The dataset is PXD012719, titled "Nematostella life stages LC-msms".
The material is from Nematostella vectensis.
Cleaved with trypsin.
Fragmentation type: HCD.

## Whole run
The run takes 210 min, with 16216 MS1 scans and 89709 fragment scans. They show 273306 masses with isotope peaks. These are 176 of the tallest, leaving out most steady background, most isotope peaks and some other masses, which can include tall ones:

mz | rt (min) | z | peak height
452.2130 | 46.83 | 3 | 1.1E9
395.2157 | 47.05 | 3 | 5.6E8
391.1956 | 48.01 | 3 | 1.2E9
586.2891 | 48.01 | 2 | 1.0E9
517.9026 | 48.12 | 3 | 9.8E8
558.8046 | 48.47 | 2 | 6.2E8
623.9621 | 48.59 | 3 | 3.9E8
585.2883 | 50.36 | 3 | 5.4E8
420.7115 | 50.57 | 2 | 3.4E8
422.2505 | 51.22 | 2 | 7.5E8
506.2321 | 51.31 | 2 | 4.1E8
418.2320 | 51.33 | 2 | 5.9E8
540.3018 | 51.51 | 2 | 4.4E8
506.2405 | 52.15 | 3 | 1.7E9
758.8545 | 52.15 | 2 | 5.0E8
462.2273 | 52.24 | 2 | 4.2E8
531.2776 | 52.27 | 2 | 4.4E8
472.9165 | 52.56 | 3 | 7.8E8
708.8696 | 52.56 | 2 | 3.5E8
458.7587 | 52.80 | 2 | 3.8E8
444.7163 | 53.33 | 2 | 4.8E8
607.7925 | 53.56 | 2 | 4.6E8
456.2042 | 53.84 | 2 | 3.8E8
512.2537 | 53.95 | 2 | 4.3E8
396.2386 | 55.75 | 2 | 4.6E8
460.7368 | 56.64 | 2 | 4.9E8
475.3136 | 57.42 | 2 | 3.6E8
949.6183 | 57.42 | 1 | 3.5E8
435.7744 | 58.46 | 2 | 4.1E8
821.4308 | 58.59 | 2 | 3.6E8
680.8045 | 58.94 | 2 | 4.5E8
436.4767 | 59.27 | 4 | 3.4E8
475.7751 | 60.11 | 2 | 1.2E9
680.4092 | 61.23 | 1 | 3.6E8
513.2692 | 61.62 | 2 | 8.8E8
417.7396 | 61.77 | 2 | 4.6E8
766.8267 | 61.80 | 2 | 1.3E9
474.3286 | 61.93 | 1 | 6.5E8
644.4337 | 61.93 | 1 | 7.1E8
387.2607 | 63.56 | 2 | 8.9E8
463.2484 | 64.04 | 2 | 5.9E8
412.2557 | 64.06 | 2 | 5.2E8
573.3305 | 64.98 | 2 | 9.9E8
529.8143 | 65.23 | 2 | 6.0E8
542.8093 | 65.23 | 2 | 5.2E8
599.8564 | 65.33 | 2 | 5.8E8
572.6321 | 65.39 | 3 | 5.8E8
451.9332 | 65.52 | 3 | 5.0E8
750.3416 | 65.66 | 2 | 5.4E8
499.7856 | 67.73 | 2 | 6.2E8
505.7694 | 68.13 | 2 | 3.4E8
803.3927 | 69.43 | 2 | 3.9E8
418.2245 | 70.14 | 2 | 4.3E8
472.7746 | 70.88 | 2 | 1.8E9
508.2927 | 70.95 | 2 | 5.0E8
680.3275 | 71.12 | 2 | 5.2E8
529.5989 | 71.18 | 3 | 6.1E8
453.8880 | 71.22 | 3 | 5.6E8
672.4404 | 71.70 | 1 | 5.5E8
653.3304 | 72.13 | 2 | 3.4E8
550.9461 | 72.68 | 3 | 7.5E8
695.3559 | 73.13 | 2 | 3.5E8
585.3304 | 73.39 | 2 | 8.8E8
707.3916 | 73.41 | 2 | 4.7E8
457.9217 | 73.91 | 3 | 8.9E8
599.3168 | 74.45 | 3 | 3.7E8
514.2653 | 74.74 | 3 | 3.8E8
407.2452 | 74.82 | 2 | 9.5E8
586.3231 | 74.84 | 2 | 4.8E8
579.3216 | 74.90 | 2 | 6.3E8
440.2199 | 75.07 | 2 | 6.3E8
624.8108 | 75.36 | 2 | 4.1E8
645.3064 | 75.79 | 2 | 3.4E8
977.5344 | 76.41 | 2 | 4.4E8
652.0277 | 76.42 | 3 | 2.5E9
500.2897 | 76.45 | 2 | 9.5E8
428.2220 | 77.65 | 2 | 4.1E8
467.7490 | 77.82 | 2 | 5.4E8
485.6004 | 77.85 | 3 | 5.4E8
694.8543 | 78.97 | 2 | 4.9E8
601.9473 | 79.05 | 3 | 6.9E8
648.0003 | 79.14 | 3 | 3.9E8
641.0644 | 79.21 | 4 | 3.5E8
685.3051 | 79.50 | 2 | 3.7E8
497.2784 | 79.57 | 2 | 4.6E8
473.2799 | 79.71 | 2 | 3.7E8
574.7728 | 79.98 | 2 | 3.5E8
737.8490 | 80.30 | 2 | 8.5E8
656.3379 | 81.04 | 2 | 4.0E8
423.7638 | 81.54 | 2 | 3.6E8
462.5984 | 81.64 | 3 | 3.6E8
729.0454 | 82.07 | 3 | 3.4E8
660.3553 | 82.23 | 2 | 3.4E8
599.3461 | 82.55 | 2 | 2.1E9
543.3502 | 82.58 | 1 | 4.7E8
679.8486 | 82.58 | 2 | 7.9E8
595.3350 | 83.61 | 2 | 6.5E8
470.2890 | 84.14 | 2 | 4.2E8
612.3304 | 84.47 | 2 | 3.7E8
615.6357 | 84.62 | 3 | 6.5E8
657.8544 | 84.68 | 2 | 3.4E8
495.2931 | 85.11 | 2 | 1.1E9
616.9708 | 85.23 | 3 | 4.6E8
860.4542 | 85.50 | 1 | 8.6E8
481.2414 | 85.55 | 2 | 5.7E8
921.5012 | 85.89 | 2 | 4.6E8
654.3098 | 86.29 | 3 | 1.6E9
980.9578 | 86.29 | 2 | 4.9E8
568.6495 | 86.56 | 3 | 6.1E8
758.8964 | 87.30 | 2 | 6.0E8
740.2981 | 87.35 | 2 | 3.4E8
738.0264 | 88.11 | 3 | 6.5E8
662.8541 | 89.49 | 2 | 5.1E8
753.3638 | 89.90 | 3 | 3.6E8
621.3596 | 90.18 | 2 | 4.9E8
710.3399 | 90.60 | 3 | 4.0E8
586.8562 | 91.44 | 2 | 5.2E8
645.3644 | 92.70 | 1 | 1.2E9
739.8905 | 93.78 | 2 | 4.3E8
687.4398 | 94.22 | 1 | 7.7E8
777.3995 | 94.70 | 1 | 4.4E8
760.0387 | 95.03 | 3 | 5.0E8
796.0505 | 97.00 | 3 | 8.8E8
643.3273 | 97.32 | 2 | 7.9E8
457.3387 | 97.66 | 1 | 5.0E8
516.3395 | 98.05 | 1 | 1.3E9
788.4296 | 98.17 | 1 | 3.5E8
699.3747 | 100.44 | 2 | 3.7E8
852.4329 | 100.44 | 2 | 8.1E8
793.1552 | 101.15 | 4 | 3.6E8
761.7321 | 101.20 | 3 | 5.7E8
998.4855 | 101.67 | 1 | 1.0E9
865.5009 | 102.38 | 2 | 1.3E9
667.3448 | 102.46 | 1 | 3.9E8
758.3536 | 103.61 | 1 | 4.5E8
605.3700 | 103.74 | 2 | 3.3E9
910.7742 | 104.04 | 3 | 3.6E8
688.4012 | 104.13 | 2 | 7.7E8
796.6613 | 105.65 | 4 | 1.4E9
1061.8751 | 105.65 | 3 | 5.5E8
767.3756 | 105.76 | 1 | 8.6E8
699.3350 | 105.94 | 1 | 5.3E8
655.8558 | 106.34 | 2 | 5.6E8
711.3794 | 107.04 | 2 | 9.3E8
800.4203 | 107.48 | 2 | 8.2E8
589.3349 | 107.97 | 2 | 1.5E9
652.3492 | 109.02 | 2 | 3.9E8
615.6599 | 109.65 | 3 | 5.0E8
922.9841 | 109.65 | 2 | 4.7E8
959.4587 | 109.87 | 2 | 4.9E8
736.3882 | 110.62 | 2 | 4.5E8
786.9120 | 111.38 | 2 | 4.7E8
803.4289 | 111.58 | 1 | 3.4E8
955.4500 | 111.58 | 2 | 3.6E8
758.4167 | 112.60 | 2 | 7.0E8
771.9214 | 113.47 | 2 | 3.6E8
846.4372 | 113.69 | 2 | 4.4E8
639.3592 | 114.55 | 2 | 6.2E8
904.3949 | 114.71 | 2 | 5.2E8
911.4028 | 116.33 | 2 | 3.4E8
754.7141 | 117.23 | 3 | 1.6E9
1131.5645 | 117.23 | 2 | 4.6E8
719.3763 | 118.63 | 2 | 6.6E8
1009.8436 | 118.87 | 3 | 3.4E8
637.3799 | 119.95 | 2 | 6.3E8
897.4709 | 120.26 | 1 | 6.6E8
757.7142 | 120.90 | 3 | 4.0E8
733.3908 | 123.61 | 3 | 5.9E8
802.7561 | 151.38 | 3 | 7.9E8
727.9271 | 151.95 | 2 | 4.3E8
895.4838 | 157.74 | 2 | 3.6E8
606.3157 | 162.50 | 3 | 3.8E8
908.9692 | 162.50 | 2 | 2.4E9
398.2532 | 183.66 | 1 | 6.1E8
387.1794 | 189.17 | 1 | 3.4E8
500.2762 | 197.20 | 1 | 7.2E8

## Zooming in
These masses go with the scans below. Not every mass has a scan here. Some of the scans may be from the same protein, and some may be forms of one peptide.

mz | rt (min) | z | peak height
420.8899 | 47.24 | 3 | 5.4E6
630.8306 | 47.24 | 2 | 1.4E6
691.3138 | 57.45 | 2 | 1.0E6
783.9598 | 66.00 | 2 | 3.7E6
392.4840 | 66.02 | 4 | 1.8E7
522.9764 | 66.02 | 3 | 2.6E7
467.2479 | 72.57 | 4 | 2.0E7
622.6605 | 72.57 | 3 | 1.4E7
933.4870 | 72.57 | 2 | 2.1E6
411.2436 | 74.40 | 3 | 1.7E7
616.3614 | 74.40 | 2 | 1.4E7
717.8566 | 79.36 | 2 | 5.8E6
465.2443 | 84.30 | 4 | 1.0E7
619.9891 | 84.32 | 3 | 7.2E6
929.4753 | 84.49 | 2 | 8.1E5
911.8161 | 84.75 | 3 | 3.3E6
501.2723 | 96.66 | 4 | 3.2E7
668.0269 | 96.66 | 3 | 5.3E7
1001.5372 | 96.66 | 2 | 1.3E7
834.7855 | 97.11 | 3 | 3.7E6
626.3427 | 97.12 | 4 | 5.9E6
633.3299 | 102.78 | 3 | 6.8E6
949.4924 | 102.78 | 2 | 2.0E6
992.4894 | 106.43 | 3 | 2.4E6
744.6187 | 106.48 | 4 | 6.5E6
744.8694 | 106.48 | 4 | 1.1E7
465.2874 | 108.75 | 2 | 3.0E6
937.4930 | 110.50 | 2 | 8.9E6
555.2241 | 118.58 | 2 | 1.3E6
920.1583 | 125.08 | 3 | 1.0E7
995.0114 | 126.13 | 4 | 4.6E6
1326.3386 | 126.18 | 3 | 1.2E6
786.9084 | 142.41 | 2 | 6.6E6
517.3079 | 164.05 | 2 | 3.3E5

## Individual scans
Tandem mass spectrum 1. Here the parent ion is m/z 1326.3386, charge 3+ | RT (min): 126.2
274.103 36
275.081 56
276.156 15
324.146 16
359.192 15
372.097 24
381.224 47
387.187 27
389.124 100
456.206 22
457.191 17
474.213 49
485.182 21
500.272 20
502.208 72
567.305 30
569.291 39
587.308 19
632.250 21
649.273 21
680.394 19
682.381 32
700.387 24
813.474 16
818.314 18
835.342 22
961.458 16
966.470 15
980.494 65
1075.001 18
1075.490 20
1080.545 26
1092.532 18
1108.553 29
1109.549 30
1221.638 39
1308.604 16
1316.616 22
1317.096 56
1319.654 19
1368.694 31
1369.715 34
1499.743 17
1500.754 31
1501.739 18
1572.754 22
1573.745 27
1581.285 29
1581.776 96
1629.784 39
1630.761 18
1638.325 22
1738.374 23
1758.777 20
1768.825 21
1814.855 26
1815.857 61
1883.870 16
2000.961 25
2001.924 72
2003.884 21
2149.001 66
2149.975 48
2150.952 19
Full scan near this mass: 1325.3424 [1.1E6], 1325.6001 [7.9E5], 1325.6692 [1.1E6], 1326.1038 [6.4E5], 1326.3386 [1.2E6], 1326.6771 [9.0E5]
Proposed sequence: TGDLISLLPDQHVFEIISIN(deam)PNTHSTAVNNGALTDEK isolated at M+2
Est. probability: 0.45
Alternative assignments: TGDLISLLPDQHVFEIISINPN(deam)THSTAVNNGALTDEK isolated at M+2 - 0.35; TGDLISLLPDQ(deam)HVFEIISINPNTHSTAVNNGALTDEK isolated at M+2 - 0.05
Identified fragments (first sequence): 274.103 b3 | 276.156 y2 | 359.192 a4 | 387.187 b4 | 474.213 y4-H2O | 500.272 b5 | 569.291 b6-H2O | 587.308 b6 | 682.381 b7-H2O | 700.387 b7 | 813.474 b8 | 961.458 y9 | 1319.654 y13 | 1572.754 y29-H2O++ | 1581.776 y29++ | 1629.784 y30-NH3++ | 1638.325 y30++ | 1738.374 y32++ | 1768.825 y17 | 1883.870 y18

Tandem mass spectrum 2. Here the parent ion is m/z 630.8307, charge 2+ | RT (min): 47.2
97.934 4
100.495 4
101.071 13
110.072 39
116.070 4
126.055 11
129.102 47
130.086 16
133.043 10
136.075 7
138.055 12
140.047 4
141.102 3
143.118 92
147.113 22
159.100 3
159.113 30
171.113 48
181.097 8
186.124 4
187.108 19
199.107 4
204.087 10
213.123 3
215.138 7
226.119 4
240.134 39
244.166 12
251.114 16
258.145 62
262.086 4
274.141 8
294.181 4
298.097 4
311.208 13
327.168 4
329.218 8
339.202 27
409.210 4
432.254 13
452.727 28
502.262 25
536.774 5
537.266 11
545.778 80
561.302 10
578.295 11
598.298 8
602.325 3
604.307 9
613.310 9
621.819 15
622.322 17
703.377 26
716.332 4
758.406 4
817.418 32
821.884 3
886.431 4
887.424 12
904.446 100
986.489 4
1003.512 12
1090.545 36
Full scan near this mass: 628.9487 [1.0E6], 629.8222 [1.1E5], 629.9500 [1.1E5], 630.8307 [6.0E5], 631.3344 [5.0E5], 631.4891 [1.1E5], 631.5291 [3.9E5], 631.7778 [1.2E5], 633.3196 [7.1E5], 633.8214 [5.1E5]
Proposed sequence: GISVSNAAEREK
Est. probability: 0.99
Identified fragments: 129.102 y1-H2O | 130.086 y1-NH3 | 143.118 a2 | 147.113 y1 | 159.113 int. SV-CO | 171.113 b2 | 187.108 int. SV | 240.134 b3-H2O | 258.145 b3 | 274.141 int. SVS | 339.202 b4-H2O | 409.210 y7++ | 432.254 y3 | 452.727 y8++ | 502.262 y9++ | 536.774 y10-H2O++ | 537.266 y10-NH3++ | 545.778 y10++ | 561.302 y4 | 602.325 y11++ | 621.819 precursor-H2O++ | 622.322 precursor-NH3++ | 703.377 y6 | 817.418 y7 | 886.431 y8-H2O | 887.424 y8-NH3 | 904.446 y8 | 986.489 y9-NH3 | 1003.512 y9 | 1090.545 y10

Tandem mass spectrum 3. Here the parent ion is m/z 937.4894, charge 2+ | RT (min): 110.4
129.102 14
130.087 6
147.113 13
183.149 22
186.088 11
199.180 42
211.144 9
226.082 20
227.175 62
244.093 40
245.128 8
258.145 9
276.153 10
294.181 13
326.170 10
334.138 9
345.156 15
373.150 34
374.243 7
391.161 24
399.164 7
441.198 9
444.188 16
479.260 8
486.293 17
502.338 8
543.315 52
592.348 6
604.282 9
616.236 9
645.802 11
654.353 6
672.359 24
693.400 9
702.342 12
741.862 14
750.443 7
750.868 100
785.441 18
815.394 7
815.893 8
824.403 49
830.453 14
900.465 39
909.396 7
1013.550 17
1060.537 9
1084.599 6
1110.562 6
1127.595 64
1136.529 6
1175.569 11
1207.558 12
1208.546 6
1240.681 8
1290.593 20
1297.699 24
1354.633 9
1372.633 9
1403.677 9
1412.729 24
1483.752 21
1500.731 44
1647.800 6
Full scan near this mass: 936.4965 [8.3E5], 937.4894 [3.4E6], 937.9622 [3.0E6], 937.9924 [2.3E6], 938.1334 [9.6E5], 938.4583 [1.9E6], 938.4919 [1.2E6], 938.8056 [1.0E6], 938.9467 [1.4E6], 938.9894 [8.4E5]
Proposed sequence: LLFPIDDTEHTLNAFK
Est. probability: 0.99
Identified fragments: 129.102 y1-H2O | 130.087 y1-NH3 | 147.113 y1 | 183.149 int. PI-CO | 186.088 int. NA | 199.180 a2 | 211.144 int. PI | 227.175 b2 | 245.128 int. FP | 294.181 y2 | 326.170 int. PID | 374.243 b3 | 441.198 int. PIDD | 479.260 y4 | 592.348 y5 | 645.802 y11++ | 702.342 y12++ | 741.862 y13-H2O++ | 750.868 y13++ | 815.394 y14-H2O++ | 815.893 y14-NH3++ | 824.403 y14++ | 830.453 y7 | 1060.537 y9 | 1175.569 y10 | 1290.593 y11 | 1403.677 y12 | 1500.731 y13 | 1647.800 y14

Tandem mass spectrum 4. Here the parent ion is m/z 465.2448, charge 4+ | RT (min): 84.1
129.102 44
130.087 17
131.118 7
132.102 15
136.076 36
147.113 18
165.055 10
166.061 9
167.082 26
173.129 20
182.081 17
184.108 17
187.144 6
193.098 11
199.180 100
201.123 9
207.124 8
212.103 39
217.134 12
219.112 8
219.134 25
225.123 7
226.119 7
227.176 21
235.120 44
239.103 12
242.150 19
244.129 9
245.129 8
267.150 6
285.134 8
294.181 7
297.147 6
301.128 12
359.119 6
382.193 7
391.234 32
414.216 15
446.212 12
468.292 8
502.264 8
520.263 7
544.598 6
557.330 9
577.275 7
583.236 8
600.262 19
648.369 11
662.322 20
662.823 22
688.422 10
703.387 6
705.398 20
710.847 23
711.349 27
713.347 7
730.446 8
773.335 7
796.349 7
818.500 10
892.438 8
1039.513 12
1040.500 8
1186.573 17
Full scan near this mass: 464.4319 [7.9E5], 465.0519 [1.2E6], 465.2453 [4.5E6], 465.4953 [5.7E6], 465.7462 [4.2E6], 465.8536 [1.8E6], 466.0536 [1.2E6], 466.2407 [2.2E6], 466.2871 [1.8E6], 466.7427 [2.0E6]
Proposed sequence: LIPNPHFFEDKEPFK
Est. probability: 0.99
Identified fragments: 129.102 y1-H2O | 130.087 y1-NH3 | 147.113 y1 | 199.180 a2 | 227.176 b2 | 294.181 y2 | 391.234 y3 | 446.212 int. PNPH | 502.264 y4-H2O | 520.263 y8++ | 544.598 y13+++ | 648.369 y5 | 662.322 y10++ | 662.823 y10++ isotope | 710.847 y11++ | 711.349 y11++ isotope | 892.438 y7 | 1039.513 y8 | 1186.573 y9

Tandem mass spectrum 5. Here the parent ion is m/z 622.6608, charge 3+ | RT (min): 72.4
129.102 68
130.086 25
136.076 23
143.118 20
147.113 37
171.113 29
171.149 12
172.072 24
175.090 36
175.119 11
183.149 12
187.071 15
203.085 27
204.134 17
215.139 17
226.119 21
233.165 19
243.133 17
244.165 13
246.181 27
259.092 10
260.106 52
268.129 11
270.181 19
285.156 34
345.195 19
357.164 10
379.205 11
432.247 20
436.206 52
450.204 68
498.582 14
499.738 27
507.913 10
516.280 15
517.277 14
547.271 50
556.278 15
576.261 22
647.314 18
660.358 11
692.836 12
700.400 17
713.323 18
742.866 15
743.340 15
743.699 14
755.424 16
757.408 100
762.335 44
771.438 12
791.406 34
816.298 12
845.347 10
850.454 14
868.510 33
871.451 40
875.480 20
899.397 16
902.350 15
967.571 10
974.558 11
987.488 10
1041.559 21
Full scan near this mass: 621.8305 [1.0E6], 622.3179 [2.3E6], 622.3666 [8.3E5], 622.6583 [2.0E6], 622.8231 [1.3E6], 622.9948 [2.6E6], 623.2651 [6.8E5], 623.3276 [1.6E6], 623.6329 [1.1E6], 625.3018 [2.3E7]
Proposed sequence: FRLDDDHVILC(cam)HVVK
Est. probability: 0.99
Identified fragments: 129.102 y1-H2O | 130.086 y1-NH3 | 147.113 y1 | 246.181 y2 | 450.204 b7++ | 499.738 b8++ | 547.271 b9-H2O++ | 556.278 b9++ | 647.314 b5 | 692.836 b11++ | 755.424 y6 | 762.335 b6 | 868.510 y7 | 899.397 b7 | 967.571 y8

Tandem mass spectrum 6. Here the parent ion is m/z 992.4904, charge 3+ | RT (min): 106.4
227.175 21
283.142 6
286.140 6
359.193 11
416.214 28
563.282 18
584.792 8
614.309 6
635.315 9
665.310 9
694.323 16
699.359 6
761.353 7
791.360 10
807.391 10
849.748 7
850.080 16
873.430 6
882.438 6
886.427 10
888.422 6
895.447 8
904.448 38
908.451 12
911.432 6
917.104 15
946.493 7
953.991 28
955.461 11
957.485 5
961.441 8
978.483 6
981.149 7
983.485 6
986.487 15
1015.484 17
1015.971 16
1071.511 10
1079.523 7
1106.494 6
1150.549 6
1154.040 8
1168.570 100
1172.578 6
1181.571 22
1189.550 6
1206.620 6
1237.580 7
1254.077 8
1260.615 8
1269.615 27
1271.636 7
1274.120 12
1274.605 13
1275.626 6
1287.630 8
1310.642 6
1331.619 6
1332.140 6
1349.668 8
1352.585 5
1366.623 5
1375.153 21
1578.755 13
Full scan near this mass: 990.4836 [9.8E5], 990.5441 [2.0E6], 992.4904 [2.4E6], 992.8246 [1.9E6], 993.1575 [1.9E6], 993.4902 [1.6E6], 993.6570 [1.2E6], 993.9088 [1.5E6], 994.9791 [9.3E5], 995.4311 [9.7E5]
Proposed sequence: LLSDGQGFKPESFGDKTPYTIMFGPDK
Est. probability: 0.99
Identified fragments: 227.175 b2 | 359.193 y3 | 416.214 y4 | 563.282 y5 | 584.792 y10++ | 614.309 b6 | 635.315 y11++ | 694.323 y6 | 699.359 y12++ | 807.391 y7 | 895.447 b17-H2O++ | 904.448 b17++ | 908.451 y8 | 917.104 y25+++ | 946.493 b9 | 986.487 precursor-H2O+++ | 1015.484 y18++ | 1071.511 y9 | 1079.523 y19++ | 1150.549 y10-H2O | 1168.570 y10 | 1172.578 b11 | 1181.571 y21++ | 1269.615 y11 | 1271.636 b23-H2O++ | 1274.120 y23++ | 1331.619 y24++ | 1366.623 y25-NH3++ | 1375.153 y25++ | 1578.755 b15

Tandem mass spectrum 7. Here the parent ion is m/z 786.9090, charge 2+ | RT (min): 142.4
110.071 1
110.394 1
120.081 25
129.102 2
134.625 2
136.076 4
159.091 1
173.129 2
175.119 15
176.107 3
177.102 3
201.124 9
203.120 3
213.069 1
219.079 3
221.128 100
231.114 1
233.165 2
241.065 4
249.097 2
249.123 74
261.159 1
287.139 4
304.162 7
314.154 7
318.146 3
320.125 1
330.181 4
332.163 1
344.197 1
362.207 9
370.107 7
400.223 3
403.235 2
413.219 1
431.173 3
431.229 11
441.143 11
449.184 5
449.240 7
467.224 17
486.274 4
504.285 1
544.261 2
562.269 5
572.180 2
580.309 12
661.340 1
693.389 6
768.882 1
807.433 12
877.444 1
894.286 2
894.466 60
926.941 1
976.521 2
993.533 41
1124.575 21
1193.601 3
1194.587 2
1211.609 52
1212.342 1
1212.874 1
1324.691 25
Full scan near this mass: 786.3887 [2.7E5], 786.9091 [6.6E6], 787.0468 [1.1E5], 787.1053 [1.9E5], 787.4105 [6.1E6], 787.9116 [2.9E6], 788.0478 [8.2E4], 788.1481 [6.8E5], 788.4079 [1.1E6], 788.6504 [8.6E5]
Proposed sequence: TFLSMVSNLLYER
Est. probability: 0.99
Identified fragments: 120.081 imm(F) | 136.076 imm(Y) | 173.129 int. LS-CO | 175.119 y1 | 201.124 int. LS | 219.079 int. SM | 221.128 a2 | 231.114 b2-H2O | 233.165 int. FL-CO | 249.123 b2 | 261.159 int. FL | 304.162 y2 | 314.154 int. LSM-H2O | 318.146 int. SMV | 332.163 int. LSM | 344.197 b3-H2O | 362.207 b3 | 431.229 b4-H2O | 449.240 b4 | 467.224 y3 | 504.285 int. NLLY | 562.269 b5-H2O | 580.309 y4 | 661.340 b6-H2O | 693.389 y5 | 807.433 y6 | 877.444 y7-NH3 | 894.466 y7 | 993.533 y8 | 1124.575 y9 | 1193.601 y10-H2O | 1194.587 y10-NH3 | 1211.609 y10 | 1324.691 y11

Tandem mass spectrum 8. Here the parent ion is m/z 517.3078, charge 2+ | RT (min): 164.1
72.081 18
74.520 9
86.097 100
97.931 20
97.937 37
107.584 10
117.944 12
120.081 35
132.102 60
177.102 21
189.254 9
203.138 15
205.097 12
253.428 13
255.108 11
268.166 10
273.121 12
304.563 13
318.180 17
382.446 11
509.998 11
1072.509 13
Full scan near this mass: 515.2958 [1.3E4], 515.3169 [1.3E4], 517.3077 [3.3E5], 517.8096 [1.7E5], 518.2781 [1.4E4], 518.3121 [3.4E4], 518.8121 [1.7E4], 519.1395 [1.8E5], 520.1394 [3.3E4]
Proposed sequence: none found

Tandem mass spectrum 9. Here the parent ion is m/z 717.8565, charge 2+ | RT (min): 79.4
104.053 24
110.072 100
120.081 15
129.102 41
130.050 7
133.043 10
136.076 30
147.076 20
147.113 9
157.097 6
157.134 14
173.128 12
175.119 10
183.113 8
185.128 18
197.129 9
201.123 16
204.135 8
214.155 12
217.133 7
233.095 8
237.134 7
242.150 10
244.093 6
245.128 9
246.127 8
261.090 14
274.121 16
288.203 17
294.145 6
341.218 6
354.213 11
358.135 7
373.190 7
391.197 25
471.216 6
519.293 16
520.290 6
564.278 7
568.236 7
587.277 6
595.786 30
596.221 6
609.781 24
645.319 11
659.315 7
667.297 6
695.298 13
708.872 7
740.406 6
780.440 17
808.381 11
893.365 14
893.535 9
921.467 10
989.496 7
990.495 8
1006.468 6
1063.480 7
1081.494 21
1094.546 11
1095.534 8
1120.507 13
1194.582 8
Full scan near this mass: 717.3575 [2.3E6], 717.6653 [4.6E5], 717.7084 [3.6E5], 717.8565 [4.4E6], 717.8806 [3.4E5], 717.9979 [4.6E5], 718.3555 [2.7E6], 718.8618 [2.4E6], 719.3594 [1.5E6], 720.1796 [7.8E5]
Proposed sequence: LDDDHVILC(cam)HVV
Est. probability: 0.99
Identified fragments: 110.072 imm(H) | 133.043 imm(C(cam)) | 201.123 a2 | 354.213 y3 | 609.781 b10++ | 659.315 b11++ | 695.298 b6 | 740.406 y6 | 808.381 b7 | 921.467 b8 | 1063.480 b9-H2O | 1081.494 b9

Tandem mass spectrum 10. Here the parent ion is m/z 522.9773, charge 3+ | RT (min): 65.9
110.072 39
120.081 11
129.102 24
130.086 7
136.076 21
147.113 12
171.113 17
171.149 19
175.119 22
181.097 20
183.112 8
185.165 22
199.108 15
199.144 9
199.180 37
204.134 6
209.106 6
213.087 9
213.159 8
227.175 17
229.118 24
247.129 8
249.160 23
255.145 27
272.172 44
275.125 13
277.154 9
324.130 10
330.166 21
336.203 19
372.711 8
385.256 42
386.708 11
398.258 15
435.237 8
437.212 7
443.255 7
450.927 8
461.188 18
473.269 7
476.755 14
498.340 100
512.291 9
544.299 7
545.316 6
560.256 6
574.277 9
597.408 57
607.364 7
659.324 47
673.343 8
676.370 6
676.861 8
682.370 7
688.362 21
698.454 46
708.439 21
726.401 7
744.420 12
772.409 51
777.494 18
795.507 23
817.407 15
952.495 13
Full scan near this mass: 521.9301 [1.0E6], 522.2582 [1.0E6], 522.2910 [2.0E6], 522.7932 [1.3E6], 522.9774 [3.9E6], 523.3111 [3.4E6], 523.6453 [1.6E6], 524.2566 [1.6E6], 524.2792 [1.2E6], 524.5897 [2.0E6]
Proposed sequence: VVHHADLPTVIIPR
Est. probability: 0.99
Identified fragments: 110.072 imm(H) | 171.113 int. PT-CO | 171.149 a2 | 175.119 y1 | 181.097 int. PT-H2O | 185.165 int. VI-CO | 199.108 int. PT | 199.144 b2 | 199.180 int. II-CO | 213.159 int. VI | 227.175 int. II | 229.118 int. DL | 247.129 int. HH-CO | 255.145 y2-NH3 | 272.172 y2 | 275.125 int. HH | 324.130 int. HAD | 330.166 b6++ | 336.203 b3 | 385.256 y3 | 386.708 b7++ | 398.258 y7++ | 435.237 b8++ | 437.212 int. HADL | 461.188 int. HHAD | 476.755 b9-H2O++ | 498.340 y4 | 544.299 b5 | 597.408 y5 | 659.324 b6 | 676.370 y12-NH3++ | 698.454 y6 | 744.420 a7 | 772.409 b7 | 777.494 y7-H2O | 795.507 y7 | 952.495 b9-H2O

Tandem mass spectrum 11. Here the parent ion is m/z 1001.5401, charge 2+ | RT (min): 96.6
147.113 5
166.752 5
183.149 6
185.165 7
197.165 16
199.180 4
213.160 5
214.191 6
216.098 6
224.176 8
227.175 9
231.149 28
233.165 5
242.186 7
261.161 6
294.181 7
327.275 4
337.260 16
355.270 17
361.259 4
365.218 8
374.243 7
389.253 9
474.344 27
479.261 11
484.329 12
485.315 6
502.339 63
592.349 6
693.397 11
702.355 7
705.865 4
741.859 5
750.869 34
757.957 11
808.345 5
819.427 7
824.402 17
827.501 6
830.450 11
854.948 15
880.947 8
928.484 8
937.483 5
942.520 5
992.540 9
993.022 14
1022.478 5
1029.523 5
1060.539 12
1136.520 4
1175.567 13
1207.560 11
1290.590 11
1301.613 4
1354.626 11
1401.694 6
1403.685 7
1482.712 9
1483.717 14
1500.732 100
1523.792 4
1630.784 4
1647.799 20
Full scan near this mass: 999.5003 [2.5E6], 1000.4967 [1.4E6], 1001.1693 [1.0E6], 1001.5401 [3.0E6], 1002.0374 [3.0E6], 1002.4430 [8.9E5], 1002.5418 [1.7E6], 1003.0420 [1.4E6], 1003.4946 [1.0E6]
Against scan 3, the neutral mass is about 128.10 Da heavier. Recurring here: that scan's y9, y10, y11, y12, y13, y13++, y14 and y14++. Moved by the same mass: that scan's b2 to 355.270 (b3 here), b3 to 502.339 (b4 here).
Proposed sequence: KLLFPIDDTEHTLNAFK
Est. probability: 0.99
Identified fragments: 147.113 y1 | 199.180 int. LL-CO | 214.191 a2 | 224.176 b2-H2O | 227.175 int. LL | 233.165 int. LF-CO | 242.186 b2 | 261.161 int. LF | 294.181 y2 | 327.275 a3 | 337.260 b3-H2O | 355.270 b3 | 365.218 y3 | 374.243 int. LLF | 474.344 a4 | 479.261 y4 | 484.329 b4-H2O | 485.315 b4-NH3 | 502.339 b4 | 592.349 y5 | 693.397 y6 | 705.865 b12++ | 741.859 y13-H2O++ | 750.869 y13++ | 819.427 b14++ | 824.402 y14++ | 827.501 b7 | 830.450 y7 | 854.948 b15++ | 880.947 y15++ | 928.484 b16++ | 937.483 y16++ | 942.520 b8 | 993.022 precursor-NH3++ | 1060.539 y9 | 1175.567 y10 | 1290.590 y11 | 1403.685 y12 | 1482.712 y13-H2O | 1483.717 y13-NH3 | 1500.732 y13 | 1630.784 y14-NH3 | 1647.799 y14

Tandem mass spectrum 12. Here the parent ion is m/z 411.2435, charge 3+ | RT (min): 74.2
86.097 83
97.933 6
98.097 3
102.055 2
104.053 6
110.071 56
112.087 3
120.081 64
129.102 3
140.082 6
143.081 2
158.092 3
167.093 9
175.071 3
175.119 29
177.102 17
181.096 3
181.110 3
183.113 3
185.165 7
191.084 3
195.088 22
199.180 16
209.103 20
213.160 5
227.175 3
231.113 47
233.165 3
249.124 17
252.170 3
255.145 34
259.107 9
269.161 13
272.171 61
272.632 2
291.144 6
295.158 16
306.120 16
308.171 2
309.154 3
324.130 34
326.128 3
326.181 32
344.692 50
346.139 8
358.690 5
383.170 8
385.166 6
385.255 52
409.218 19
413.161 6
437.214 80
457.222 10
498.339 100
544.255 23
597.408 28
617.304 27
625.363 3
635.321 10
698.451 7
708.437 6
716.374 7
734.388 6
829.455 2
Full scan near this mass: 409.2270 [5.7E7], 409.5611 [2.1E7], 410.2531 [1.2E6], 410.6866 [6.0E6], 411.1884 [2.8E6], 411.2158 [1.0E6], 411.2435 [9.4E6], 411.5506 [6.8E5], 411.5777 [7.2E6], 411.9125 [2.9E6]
Against scan 10, this peptide measures about 335.20 Da lighter. The peaks in common include that scan's y1, y2, y3, y4, y5 and y6. Moved by the same mass: that scan's b5 to 209.103 (b2 here), b6 to 324.130 (b3 here), b7 to 437.214 (b4 here).
Proposed sequence: HADLPTVIIPR
Est. probability: 0.99
Identified fragments: 86.097 imm(L/I) | 110.071 imm(H) | 112.087 imm(R-NH3) | 158.092 y1-NH3 | 175.119 y1 | 181.110 a2 | 185.165 int. VI-CO | 199.180 int. II-CO | 209.103 b2 | 213.160 int. VI | 227.175 int. II | 255.145 y2-NH3 | 272.171 y2 | 306.120 b3-H2O | 309.154 b6-H2O++ | 324.130 b3 | 358.690 b7-H2O++ | 385.255 y3 | 409.218 a4 | 437.214 b4 | 498.339 y4 | 597.408 y5 | 617.304 b6-H2O | 635.321 b6 | 698.451 y6 | 716.374 b7-H2O | 734.388 b7 | 829.455 b8-H2O

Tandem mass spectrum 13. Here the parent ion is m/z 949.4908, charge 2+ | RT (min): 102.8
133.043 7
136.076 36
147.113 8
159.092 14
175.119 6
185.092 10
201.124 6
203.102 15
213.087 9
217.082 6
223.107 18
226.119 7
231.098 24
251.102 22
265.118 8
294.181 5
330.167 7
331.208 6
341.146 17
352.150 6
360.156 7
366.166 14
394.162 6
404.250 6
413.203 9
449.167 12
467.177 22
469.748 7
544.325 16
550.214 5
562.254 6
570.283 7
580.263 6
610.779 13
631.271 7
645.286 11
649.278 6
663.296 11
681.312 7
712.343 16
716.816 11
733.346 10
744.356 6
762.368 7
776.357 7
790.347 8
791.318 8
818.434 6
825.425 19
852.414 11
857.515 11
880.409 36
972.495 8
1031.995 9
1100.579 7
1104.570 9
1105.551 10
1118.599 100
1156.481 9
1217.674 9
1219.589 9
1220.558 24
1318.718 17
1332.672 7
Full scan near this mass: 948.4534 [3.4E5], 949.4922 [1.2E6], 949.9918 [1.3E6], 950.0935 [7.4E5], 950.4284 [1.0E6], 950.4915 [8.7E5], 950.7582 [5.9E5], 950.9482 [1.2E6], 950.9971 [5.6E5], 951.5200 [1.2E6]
Proposed sequence: SYTDITVPGYSGIHIFK
Est. probability: 0.99
Identified fragments: 136.076 imm(Y) | 147.113 y1 | 223.107 a2 | 251.102 b2 | 294.181 y2 | 330.167 int. TDI | 352.150 b3 | 449.167 b4-H2O | 467.177 b4 | 544.325 y4 | 562.254 b5-H2O | 580.263 b5 | 663.296 b6-H2O | 681.312 b6 | 762.368 b7-H2O | 1100.579 y10-H2O | 1118.599 y10 | 1217.674 y11 | 1318.718 y12

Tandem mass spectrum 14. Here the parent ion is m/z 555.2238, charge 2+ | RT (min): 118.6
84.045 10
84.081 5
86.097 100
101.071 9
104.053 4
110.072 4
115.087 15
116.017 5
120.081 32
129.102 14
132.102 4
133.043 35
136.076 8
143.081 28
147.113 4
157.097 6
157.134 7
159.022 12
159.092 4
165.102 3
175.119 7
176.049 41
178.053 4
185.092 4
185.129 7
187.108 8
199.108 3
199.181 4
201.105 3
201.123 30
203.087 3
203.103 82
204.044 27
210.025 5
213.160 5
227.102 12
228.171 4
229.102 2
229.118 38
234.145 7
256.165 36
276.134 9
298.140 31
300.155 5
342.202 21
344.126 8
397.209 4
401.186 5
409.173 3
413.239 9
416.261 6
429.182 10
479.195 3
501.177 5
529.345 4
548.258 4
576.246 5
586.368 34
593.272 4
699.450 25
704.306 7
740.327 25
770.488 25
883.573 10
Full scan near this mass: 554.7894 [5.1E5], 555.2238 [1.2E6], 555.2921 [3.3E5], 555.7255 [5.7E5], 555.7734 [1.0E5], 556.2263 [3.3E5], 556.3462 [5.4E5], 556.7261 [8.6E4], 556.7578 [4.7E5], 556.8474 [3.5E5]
Proposed sequence: unknown

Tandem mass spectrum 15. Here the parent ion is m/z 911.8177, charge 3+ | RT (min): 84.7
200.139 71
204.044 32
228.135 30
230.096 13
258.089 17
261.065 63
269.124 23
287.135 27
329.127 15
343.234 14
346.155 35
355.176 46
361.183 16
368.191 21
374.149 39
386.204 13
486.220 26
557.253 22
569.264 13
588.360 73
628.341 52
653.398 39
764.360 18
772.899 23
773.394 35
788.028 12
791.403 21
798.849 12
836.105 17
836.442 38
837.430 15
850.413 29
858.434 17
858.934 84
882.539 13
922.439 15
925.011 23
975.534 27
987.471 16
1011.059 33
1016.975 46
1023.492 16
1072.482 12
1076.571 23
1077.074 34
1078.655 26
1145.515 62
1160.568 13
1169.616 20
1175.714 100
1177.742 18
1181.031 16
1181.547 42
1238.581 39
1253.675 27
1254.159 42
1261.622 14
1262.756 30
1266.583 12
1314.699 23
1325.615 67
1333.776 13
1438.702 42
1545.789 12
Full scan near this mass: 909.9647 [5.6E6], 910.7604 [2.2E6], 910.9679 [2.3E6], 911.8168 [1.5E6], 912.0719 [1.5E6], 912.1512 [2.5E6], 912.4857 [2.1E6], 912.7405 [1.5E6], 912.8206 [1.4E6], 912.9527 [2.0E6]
Proposed sequence: NLPAWMATGGQATTASPPVTKPVGGPVK
Est. probability: 0.90
Identified fragments: 200.139 a2 | 228.135 b2 | 287.135 int. ATGG | 343.234 y3 | 355.176 int. PAW | 486.220 int. PAWM | 557.253 int. PAWMA | 588.360 y12++ | 653.398 y7 | 836.105 y26+++ | 836.442 y26+++ isotope | 882.539 y9 | 925.011 y20++ | 975.534 y21++ | 1011.059 y22++ | 1076.571 y23++ | 1077.074 y23++ isotope | 1078.655 y11 | 1169.616 y24++ | 1175.714 y12 | 1181.547 b12-NH3 | 1262.756 y13 | 1333.776 y14

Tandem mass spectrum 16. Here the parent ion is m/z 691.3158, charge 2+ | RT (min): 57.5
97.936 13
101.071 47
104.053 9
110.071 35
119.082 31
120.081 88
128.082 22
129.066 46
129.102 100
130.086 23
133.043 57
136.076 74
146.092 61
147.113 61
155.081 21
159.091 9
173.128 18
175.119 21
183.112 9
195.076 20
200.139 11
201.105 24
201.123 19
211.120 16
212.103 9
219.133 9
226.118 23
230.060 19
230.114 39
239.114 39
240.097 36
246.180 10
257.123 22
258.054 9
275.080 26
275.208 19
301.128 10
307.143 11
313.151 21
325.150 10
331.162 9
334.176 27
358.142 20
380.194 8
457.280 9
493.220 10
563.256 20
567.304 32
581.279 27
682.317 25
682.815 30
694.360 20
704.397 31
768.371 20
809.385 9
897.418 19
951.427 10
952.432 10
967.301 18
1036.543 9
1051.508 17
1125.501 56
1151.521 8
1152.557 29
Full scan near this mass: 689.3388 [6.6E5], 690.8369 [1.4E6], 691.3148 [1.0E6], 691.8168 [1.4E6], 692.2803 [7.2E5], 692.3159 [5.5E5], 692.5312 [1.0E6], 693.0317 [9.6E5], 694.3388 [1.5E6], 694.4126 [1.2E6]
Proposed sequence: QQPMEC(cam)GGAYLK
Est. probability: 0.75
Identified fragments: 101.071 a1 | 104.053 imm(M) | 129.102 y1-H2O | 130.086 y1-NH3 | 133.043 imm(C(cam)) | 136.076 imm(Y) | 147.113 y1 | 239.114 b2-H2O | 240.097 b2-NH3 | 257.123 b2 | 275.080 int. C(cam)GG | 358.142 int. PME | 563.256 y10++ | 682.317 precursor-H2O++ | 682.815 precursor-H2O++ isotope | 768.371 y7 | 897.418 y8 | 1125.501 y10

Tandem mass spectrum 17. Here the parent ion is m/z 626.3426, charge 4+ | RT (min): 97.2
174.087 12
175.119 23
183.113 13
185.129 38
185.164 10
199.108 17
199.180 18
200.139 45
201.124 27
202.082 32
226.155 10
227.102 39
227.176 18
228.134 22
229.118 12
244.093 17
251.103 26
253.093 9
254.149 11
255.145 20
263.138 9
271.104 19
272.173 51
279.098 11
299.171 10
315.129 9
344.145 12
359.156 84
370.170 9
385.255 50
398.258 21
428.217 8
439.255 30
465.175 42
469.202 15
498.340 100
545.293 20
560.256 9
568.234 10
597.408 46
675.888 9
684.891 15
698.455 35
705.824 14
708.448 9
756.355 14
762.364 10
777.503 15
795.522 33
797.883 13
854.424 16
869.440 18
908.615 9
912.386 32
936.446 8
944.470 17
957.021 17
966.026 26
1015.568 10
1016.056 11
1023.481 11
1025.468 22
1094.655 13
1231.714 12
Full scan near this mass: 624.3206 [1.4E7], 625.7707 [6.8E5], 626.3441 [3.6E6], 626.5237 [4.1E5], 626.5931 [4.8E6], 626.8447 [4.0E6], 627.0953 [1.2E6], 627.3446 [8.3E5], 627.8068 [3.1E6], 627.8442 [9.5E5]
Compared with scan 10, the neutral mass is about 935.43 Da heavier. The peaks in common include scan 10's y1, y2, y3, y4, y5, y6 and y7++. Moved by the same mass, divided by the ion's charge: that scan's b6++ to 797.883 (b15++ here), b7++ to 854.424 (b16++ here).
Proposed sequence: ALNSSVSNYVVHHADLPTVIIPR
Est. probability: 0.99
Identified fragments: 174.087 int. NS-CO | 175.119 y1 | 183.113 int. TV-H2O | 185.129 b2 | 199.108 int. PT | 199.180 int. II-CO | 200.139 int. LN-CO | 201.124 int. TV | 202.082 int. NS | 227.176 int. II | 228.134 int. LN | 229.118 int. DL | 255.145 y2-NH3 | 263.138 int. YV | 272.173 y2 | 299.171 b3 | 385.255 y3 | 398.258 y7++ | 498.340 y4 | 597.408 y5 | 675.888 y12-H2O++ | 684.891 y12++ | 698.455 y6 | 756.355 b8-NH3 | 777.503 y7-H2O | 797.883 b15++ | 854.424 b16++ | 936.446 b9 | 944.470 b18-H2O++ | 957.021 y17-H2O++ | 966.026 y17++ | 1015.568 y18++ | 1094.655 y10 | 1231.714 y11

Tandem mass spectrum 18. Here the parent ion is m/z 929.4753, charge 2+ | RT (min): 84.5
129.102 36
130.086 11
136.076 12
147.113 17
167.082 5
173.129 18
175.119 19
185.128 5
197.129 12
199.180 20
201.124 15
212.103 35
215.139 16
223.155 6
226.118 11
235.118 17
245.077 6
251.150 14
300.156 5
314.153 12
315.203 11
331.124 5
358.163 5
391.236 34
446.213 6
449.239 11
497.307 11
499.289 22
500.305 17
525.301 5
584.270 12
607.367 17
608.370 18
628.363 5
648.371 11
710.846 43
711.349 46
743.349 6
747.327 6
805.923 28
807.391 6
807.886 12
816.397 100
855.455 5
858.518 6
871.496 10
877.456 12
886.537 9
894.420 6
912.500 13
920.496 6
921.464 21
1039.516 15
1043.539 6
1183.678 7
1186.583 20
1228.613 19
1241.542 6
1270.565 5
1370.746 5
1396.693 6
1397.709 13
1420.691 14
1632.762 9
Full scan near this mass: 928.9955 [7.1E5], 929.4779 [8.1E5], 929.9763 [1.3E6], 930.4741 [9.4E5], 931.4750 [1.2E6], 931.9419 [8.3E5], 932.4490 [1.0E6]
Same neutral mass as scan 4, at another charge and at about the same time. Shared peaks include that scan's y1, y3, y5, y8, y9 and y11++.
Proposed sequence: LIPNPHFFEDKEPFK
Est. probability: 0.90
Identified fragments: 129.102 y1-H2O | 130.086 y1-NH3 | 147.113 y1 | 199.180 a2 | 391.236 y3 | 446.213 int. PNPH | 648.371 y5 | 710.846 y11++ | 711.349 y11++ isotope | 807.391 y13-H2O++ | 807.886 y13-NH3++ | 816.397 y13++ | 1039.516 y8 | 1186.583 y9 | 1420.691 y11

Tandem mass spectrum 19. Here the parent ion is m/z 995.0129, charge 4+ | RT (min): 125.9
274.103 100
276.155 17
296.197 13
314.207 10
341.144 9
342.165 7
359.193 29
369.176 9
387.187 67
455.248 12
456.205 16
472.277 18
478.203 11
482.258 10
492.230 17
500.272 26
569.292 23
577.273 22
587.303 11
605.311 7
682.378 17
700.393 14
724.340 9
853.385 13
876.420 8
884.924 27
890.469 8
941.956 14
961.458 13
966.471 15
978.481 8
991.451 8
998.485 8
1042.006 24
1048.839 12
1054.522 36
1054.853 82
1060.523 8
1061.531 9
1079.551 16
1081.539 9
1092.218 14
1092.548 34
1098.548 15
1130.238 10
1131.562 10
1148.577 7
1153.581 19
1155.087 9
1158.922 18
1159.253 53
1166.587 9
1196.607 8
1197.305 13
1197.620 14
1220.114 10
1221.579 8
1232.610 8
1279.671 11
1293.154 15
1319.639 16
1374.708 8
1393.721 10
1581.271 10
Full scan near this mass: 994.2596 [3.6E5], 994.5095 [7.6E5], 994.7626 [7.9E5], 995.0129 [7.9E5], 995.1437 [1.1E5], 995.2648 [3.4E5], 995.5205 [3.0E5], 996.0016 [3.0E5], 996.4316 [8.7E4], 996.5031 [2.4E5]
Proposed sequence: TGDLISLLPDQHVFEIISINPNTHSTAVNNGALTDEK isolated at M+3
Est. probability: 0.98
Identified fragments: 274.103 b3 | 276.155 y2 | 296.197 int. LIS-H2O | 314.207 int. LIS | 341.144 int. PDQ | 359.193 a4 | 369.176 b4-H2O | 387.187 b4 | 472.277 a5 | 478.203 int. PDQH | 482.258 b5-H2O | 492.230 y4 | 500.272 b5 | 569.292 b6-H2O | 577.273 int. PDQHV | 587.303 b6 | 605.311 y5 | 682.378 b7-H2O | 700.393 b7 | 724.340 int. PDQHVF | 876.420 y17-NH3++ | 884.924 y17++ | 941.956 y18++ | 961.458 y9 | 998.485 y19++ | 1042.006 y20++ | 1054.522 y29+++ | 1054.853 y29+++ isotope | 1060.523 y10 | 1061.531 y10 isotope | 1092.218 y30+++ | 1092.548 y30+++ isotope | 1098.548 y21++ | 1131.562 y11 | 1155.087 y22++ | 1158.922 y32+++ | 1159.253 y32+++ isotope | 1196.607 y33+++ | 1232.610 y12 | 1293.154 y24++ | 1319.639 y13 | 1581.271 y29++

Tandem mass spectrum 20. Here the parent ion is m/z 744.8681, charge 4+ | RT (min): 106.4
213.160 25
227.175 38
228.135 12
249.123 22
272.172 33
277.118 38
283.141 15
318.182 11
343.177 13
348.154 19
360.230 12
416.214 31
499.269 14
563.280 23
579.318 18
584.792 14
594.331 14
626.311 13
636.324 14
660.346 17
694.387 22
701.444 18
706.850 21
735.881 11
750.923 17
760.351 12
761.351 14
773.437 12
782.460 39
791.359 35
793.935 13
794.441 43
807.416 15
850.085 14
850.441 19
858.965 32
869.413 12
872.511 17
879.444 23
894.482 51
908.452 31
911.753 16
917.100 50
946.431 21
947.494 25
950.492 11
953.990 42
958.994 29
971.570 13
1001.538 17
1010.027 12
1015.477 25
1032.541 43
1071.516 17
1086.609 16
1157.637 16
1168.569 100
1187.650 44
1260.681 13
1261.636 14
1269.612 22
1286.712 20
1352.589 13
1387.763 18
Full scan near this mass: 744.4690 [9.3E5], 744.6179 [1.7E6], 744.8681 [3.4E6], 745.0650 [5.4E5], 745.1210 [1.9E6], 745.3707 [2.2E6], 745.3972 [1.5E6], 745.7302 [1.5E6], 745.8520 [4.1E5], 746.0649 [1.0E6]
Proposed sequence: LLSDGQGFKPESFGDKTPYTIMFGPDK isolated at M+1
Est. probability: 0.90
Identified fragments: 227.175 b2 | 416.214 y4 | 563.280 y5 | 584.792 y10++ | 626.311 y11-H2O++ | 807.416 y7 | 908.452 y8 | 917.100 y25+++ | 1015.477 y18++ | 1071.516 y9 | 1168.569 y10 | 1269.612 y11

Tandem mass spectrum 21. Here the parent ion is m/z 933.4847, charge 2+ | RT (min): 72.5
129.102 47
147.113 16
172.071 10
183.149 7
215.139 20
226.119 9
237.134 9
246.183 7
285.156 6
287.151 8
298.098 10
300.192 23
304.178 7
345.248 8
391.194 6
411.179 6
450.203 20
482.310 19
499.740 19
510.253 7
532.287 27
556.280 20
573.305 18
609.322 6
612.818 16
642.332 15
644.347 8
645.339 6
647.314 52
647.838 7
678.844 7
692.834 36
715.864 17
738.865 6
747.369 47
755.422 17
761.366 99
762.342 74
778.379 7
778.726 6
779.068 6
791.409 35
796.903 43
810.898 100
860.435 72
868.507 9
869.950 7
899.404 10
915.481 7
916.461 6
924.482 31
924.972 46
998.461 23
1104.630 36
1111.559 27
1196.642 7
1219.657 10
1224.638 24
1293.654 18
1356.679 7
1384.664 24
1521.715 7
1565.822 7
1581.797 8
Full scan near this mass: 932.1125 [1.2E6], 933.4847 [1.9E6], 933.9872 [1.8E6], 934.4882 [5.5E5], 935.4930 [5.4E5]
Same neutral mass as scan 5, at another charge and at about the same time. Shared peaks include that scan's b7++, b8++, b9++, b11++, y1, y2, y6 and y7.
Proposed sequence: FRLDDDHVILC(cam)HVVK
Est. probability: 0.99
Identified fragments: 129.102 y1-H2O | 147.113 y1 | 237.134 int. HV | 246.183 y2 | 287.151 b2-NH3 | 298.098 int. C(cam)H | 304.178 b2 | 345.248 y3 | 411.179 int. LC(cam)H | 450.203 b7++ | 482.310 y4 | 499.740 b8++ | 532.287 b4 | 556.280 b9++ | 612.818 b10++ | 642.332 y5 | 647.314 b5 | 692.834 b11++ | 755.422 y6 | 761.366 b12++ | 762.342 b6 | 810.898 b13++ | 860.435 b14++ | 868.507 y7 | 899.404 b7 | 924.482 precursor-H2O++ | 924.972 precursor-NH3++ | 998.461 b8 | 1104.630 y9 | 1111.559 b9 | 1196.642 a10 | 1219.657 y10 | 1224.638 b10 | 1356.679 a11 | 1384.664 b11 | 1521.715 b12

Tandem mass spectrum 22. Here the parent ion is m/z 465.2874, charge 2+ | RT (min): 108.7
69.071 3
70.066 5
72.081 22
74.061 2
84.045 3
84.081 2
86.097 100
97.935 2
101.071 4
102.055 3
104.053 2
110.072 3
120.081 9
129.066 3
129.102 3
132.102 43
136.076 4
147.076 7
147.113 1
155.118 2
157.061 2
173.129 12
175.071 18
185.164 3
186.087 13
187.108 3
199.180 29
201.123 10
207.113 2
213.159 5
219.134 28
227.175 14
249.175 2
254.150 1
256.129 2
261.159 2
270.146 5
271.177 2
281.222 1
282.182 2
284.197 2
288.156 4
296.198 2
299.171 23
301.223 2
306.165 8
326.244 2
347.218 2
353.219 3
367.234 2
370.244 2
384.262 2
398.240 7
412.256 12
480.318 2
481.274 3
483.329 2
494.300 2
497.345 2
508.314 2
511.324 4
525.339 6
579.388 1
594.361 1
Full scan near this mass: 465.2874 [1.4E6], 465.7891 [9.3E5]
Proposed sequence: no peptide assigned

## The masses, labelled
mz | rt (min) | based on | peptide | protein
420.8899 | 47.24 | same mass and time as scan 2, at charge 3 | GISVSNAAEREK | UspA domain-containing protein (A7SPH1)
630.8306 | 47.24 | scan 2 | GISVSNAAEREK | UspA domain-containing protein (A7SPH1)
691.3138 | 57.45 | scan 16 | QQPMEC(cam)GGAYLK (uncertain) | Calnexin (A7RFV3), if the peptide is right
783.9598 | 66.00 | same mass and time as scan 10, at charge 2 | VVHHADLPTVIIPR | UspA domain-containing protein (A7SPH1)
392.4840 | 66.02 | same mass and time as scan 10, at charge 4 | VVHHADLPTVIIPR | UspA domain-containing protein (A7SPH1)
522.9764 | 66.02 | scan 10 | VVHHADLPTVIIPR | UspA domain-containing protein (A7SPH1)
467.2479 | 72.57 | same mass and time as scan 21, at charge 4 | FRLDDDHVILC(cam)HVVK | UspA domain-containing protein (A7SPH1)
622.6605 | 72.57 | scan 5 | FRLDDDHVILC(cam)HVVK | UspA domain-containing protein (A7SPH1)
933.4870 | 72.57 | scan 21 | FRLDDDHVILC(cam)HVVK | UspA domain-containing protein (A7SPH1)
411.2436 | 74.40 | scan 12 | HADLPTVIIPR | UspA domain-containing protein (A7SPH1)
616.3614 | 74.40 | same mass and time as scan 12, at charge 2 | HADLPTVIIPR | UspA domain-containing protein (A7SPH1)
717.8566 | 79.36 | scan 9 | LDDDHVILC(cam)HVV | UspA domain-containing protein (A7SPH1)
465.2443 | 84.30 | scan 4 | LIPNPHFFEDKEPFK | Calnexin (A7RFV3)
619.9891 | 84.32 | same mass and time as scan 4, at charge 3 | LIPNPHFFEDKEPFK | Calnexin (A7RFV3)
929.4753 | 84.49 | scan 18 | LIPNPHFFEDKEPFK | Calnexin (A7RFV3)
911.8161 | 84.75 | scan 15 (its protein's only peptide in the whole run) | NLPAWMATGGQATTASPPVTKPVGGPVK | Aprataxin and PNK-like factor (A7RZU3) (rests on one peptide)
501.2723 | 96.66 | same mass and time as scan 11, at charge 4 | KLLFPIDDTEHTLNAFK | UspA domain-containing protein (A7SPH1)
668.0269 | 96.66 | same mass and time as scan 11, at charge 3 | KLLFPIDDTEHTLNAFK | UspA domain-containing protein (A7SPH1)
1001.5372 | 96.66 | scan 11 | KLLFPIDDTEHTLNAFK | UspA domain-containing protein (A7SPH1)
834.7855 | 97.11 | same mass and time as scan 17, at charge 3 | ALNSSVSNYVVHHADLPTVIIPR | UspA domain-containing protein (A7SPH1)
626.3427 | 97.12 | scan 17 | ALNSSVSNYVVHHADLPTVIIPR | UspA domain-containing protein (A7SPH1)
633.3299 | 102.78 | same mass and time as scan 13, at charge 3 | SYTDITVPGYSGIHIFK | Anoctamin (A7STD6)
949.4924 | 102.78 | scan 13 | SYTDITVPGYSGIHIFK | Anoctamin (A7STD6)
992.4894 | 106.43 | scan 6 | LLSDGQGFKPESFGDKTPYTIMFGPDK | Calnexin (A7RFV3)
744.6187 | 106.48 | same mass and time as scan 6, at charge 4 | LLSDGQGFKPESFGDKTPYTIMFGPDK | Calnexin (A7RFV3)
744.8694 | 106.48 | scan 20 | LLSDGQGFKPESFGDKTPYTIMFGPDK isolated at M+1 | Calnexin (A7RFV3)
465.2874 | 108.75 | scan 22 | no label | -
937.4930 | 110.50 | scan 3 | LLFPIDDTEHTLNAFK | UspA domain-containing protein (A7SPH1)
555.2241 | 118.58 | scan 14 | no label | -
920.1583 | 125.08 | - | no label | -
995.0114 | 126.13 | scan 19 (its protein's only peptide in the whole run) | TGDLISLLPDQHVFEIISINPNTHSTAVNNGALTDEK isolated at M+3 | Aprataxin and PNK-like factor (A7RZU3) (rests on one peptide)
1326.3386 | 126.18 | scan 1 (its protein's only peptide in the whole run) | TGDLISLLPDQHVFEIISIN(deam)PNTHSTAVNNGALTDEK isolated at M+2 (uncertain) | Aprataxin and PNK-like factor (A7RZU3) (rests on one peptide)
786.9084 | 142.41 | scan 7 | TFLSMVSNLLYER | Proteasome subunit beta (A7S085)
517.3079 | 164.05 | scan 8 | no label | -

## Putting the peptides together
- Scans 1, 15 and 19: 2 peptides of Aprataxin and PNK-like factor (NEMVEDRAFT_v1g204602, A7RZU3). These scans cover residues 85-121 and 190-217 of its 597 residues.
- Scans 2, 3, 5, 9, 10, 11, 12, 17 and 21: 8 peptides of UspA domain-containing protein (NEMVEDRAFT_v1g237410, A7SPH1). These scans cover residues 6-22, 28-54 and 124-146 of its 155 residues.
- Scans 4, 6, 18 and 20: 2 peptides of Calnexin (NEMVEDRAFT_v1g80092, A7RFV3). These scans cover residues 85-111 and 318-332 of its 433 residues. Scan 16 may belong here too.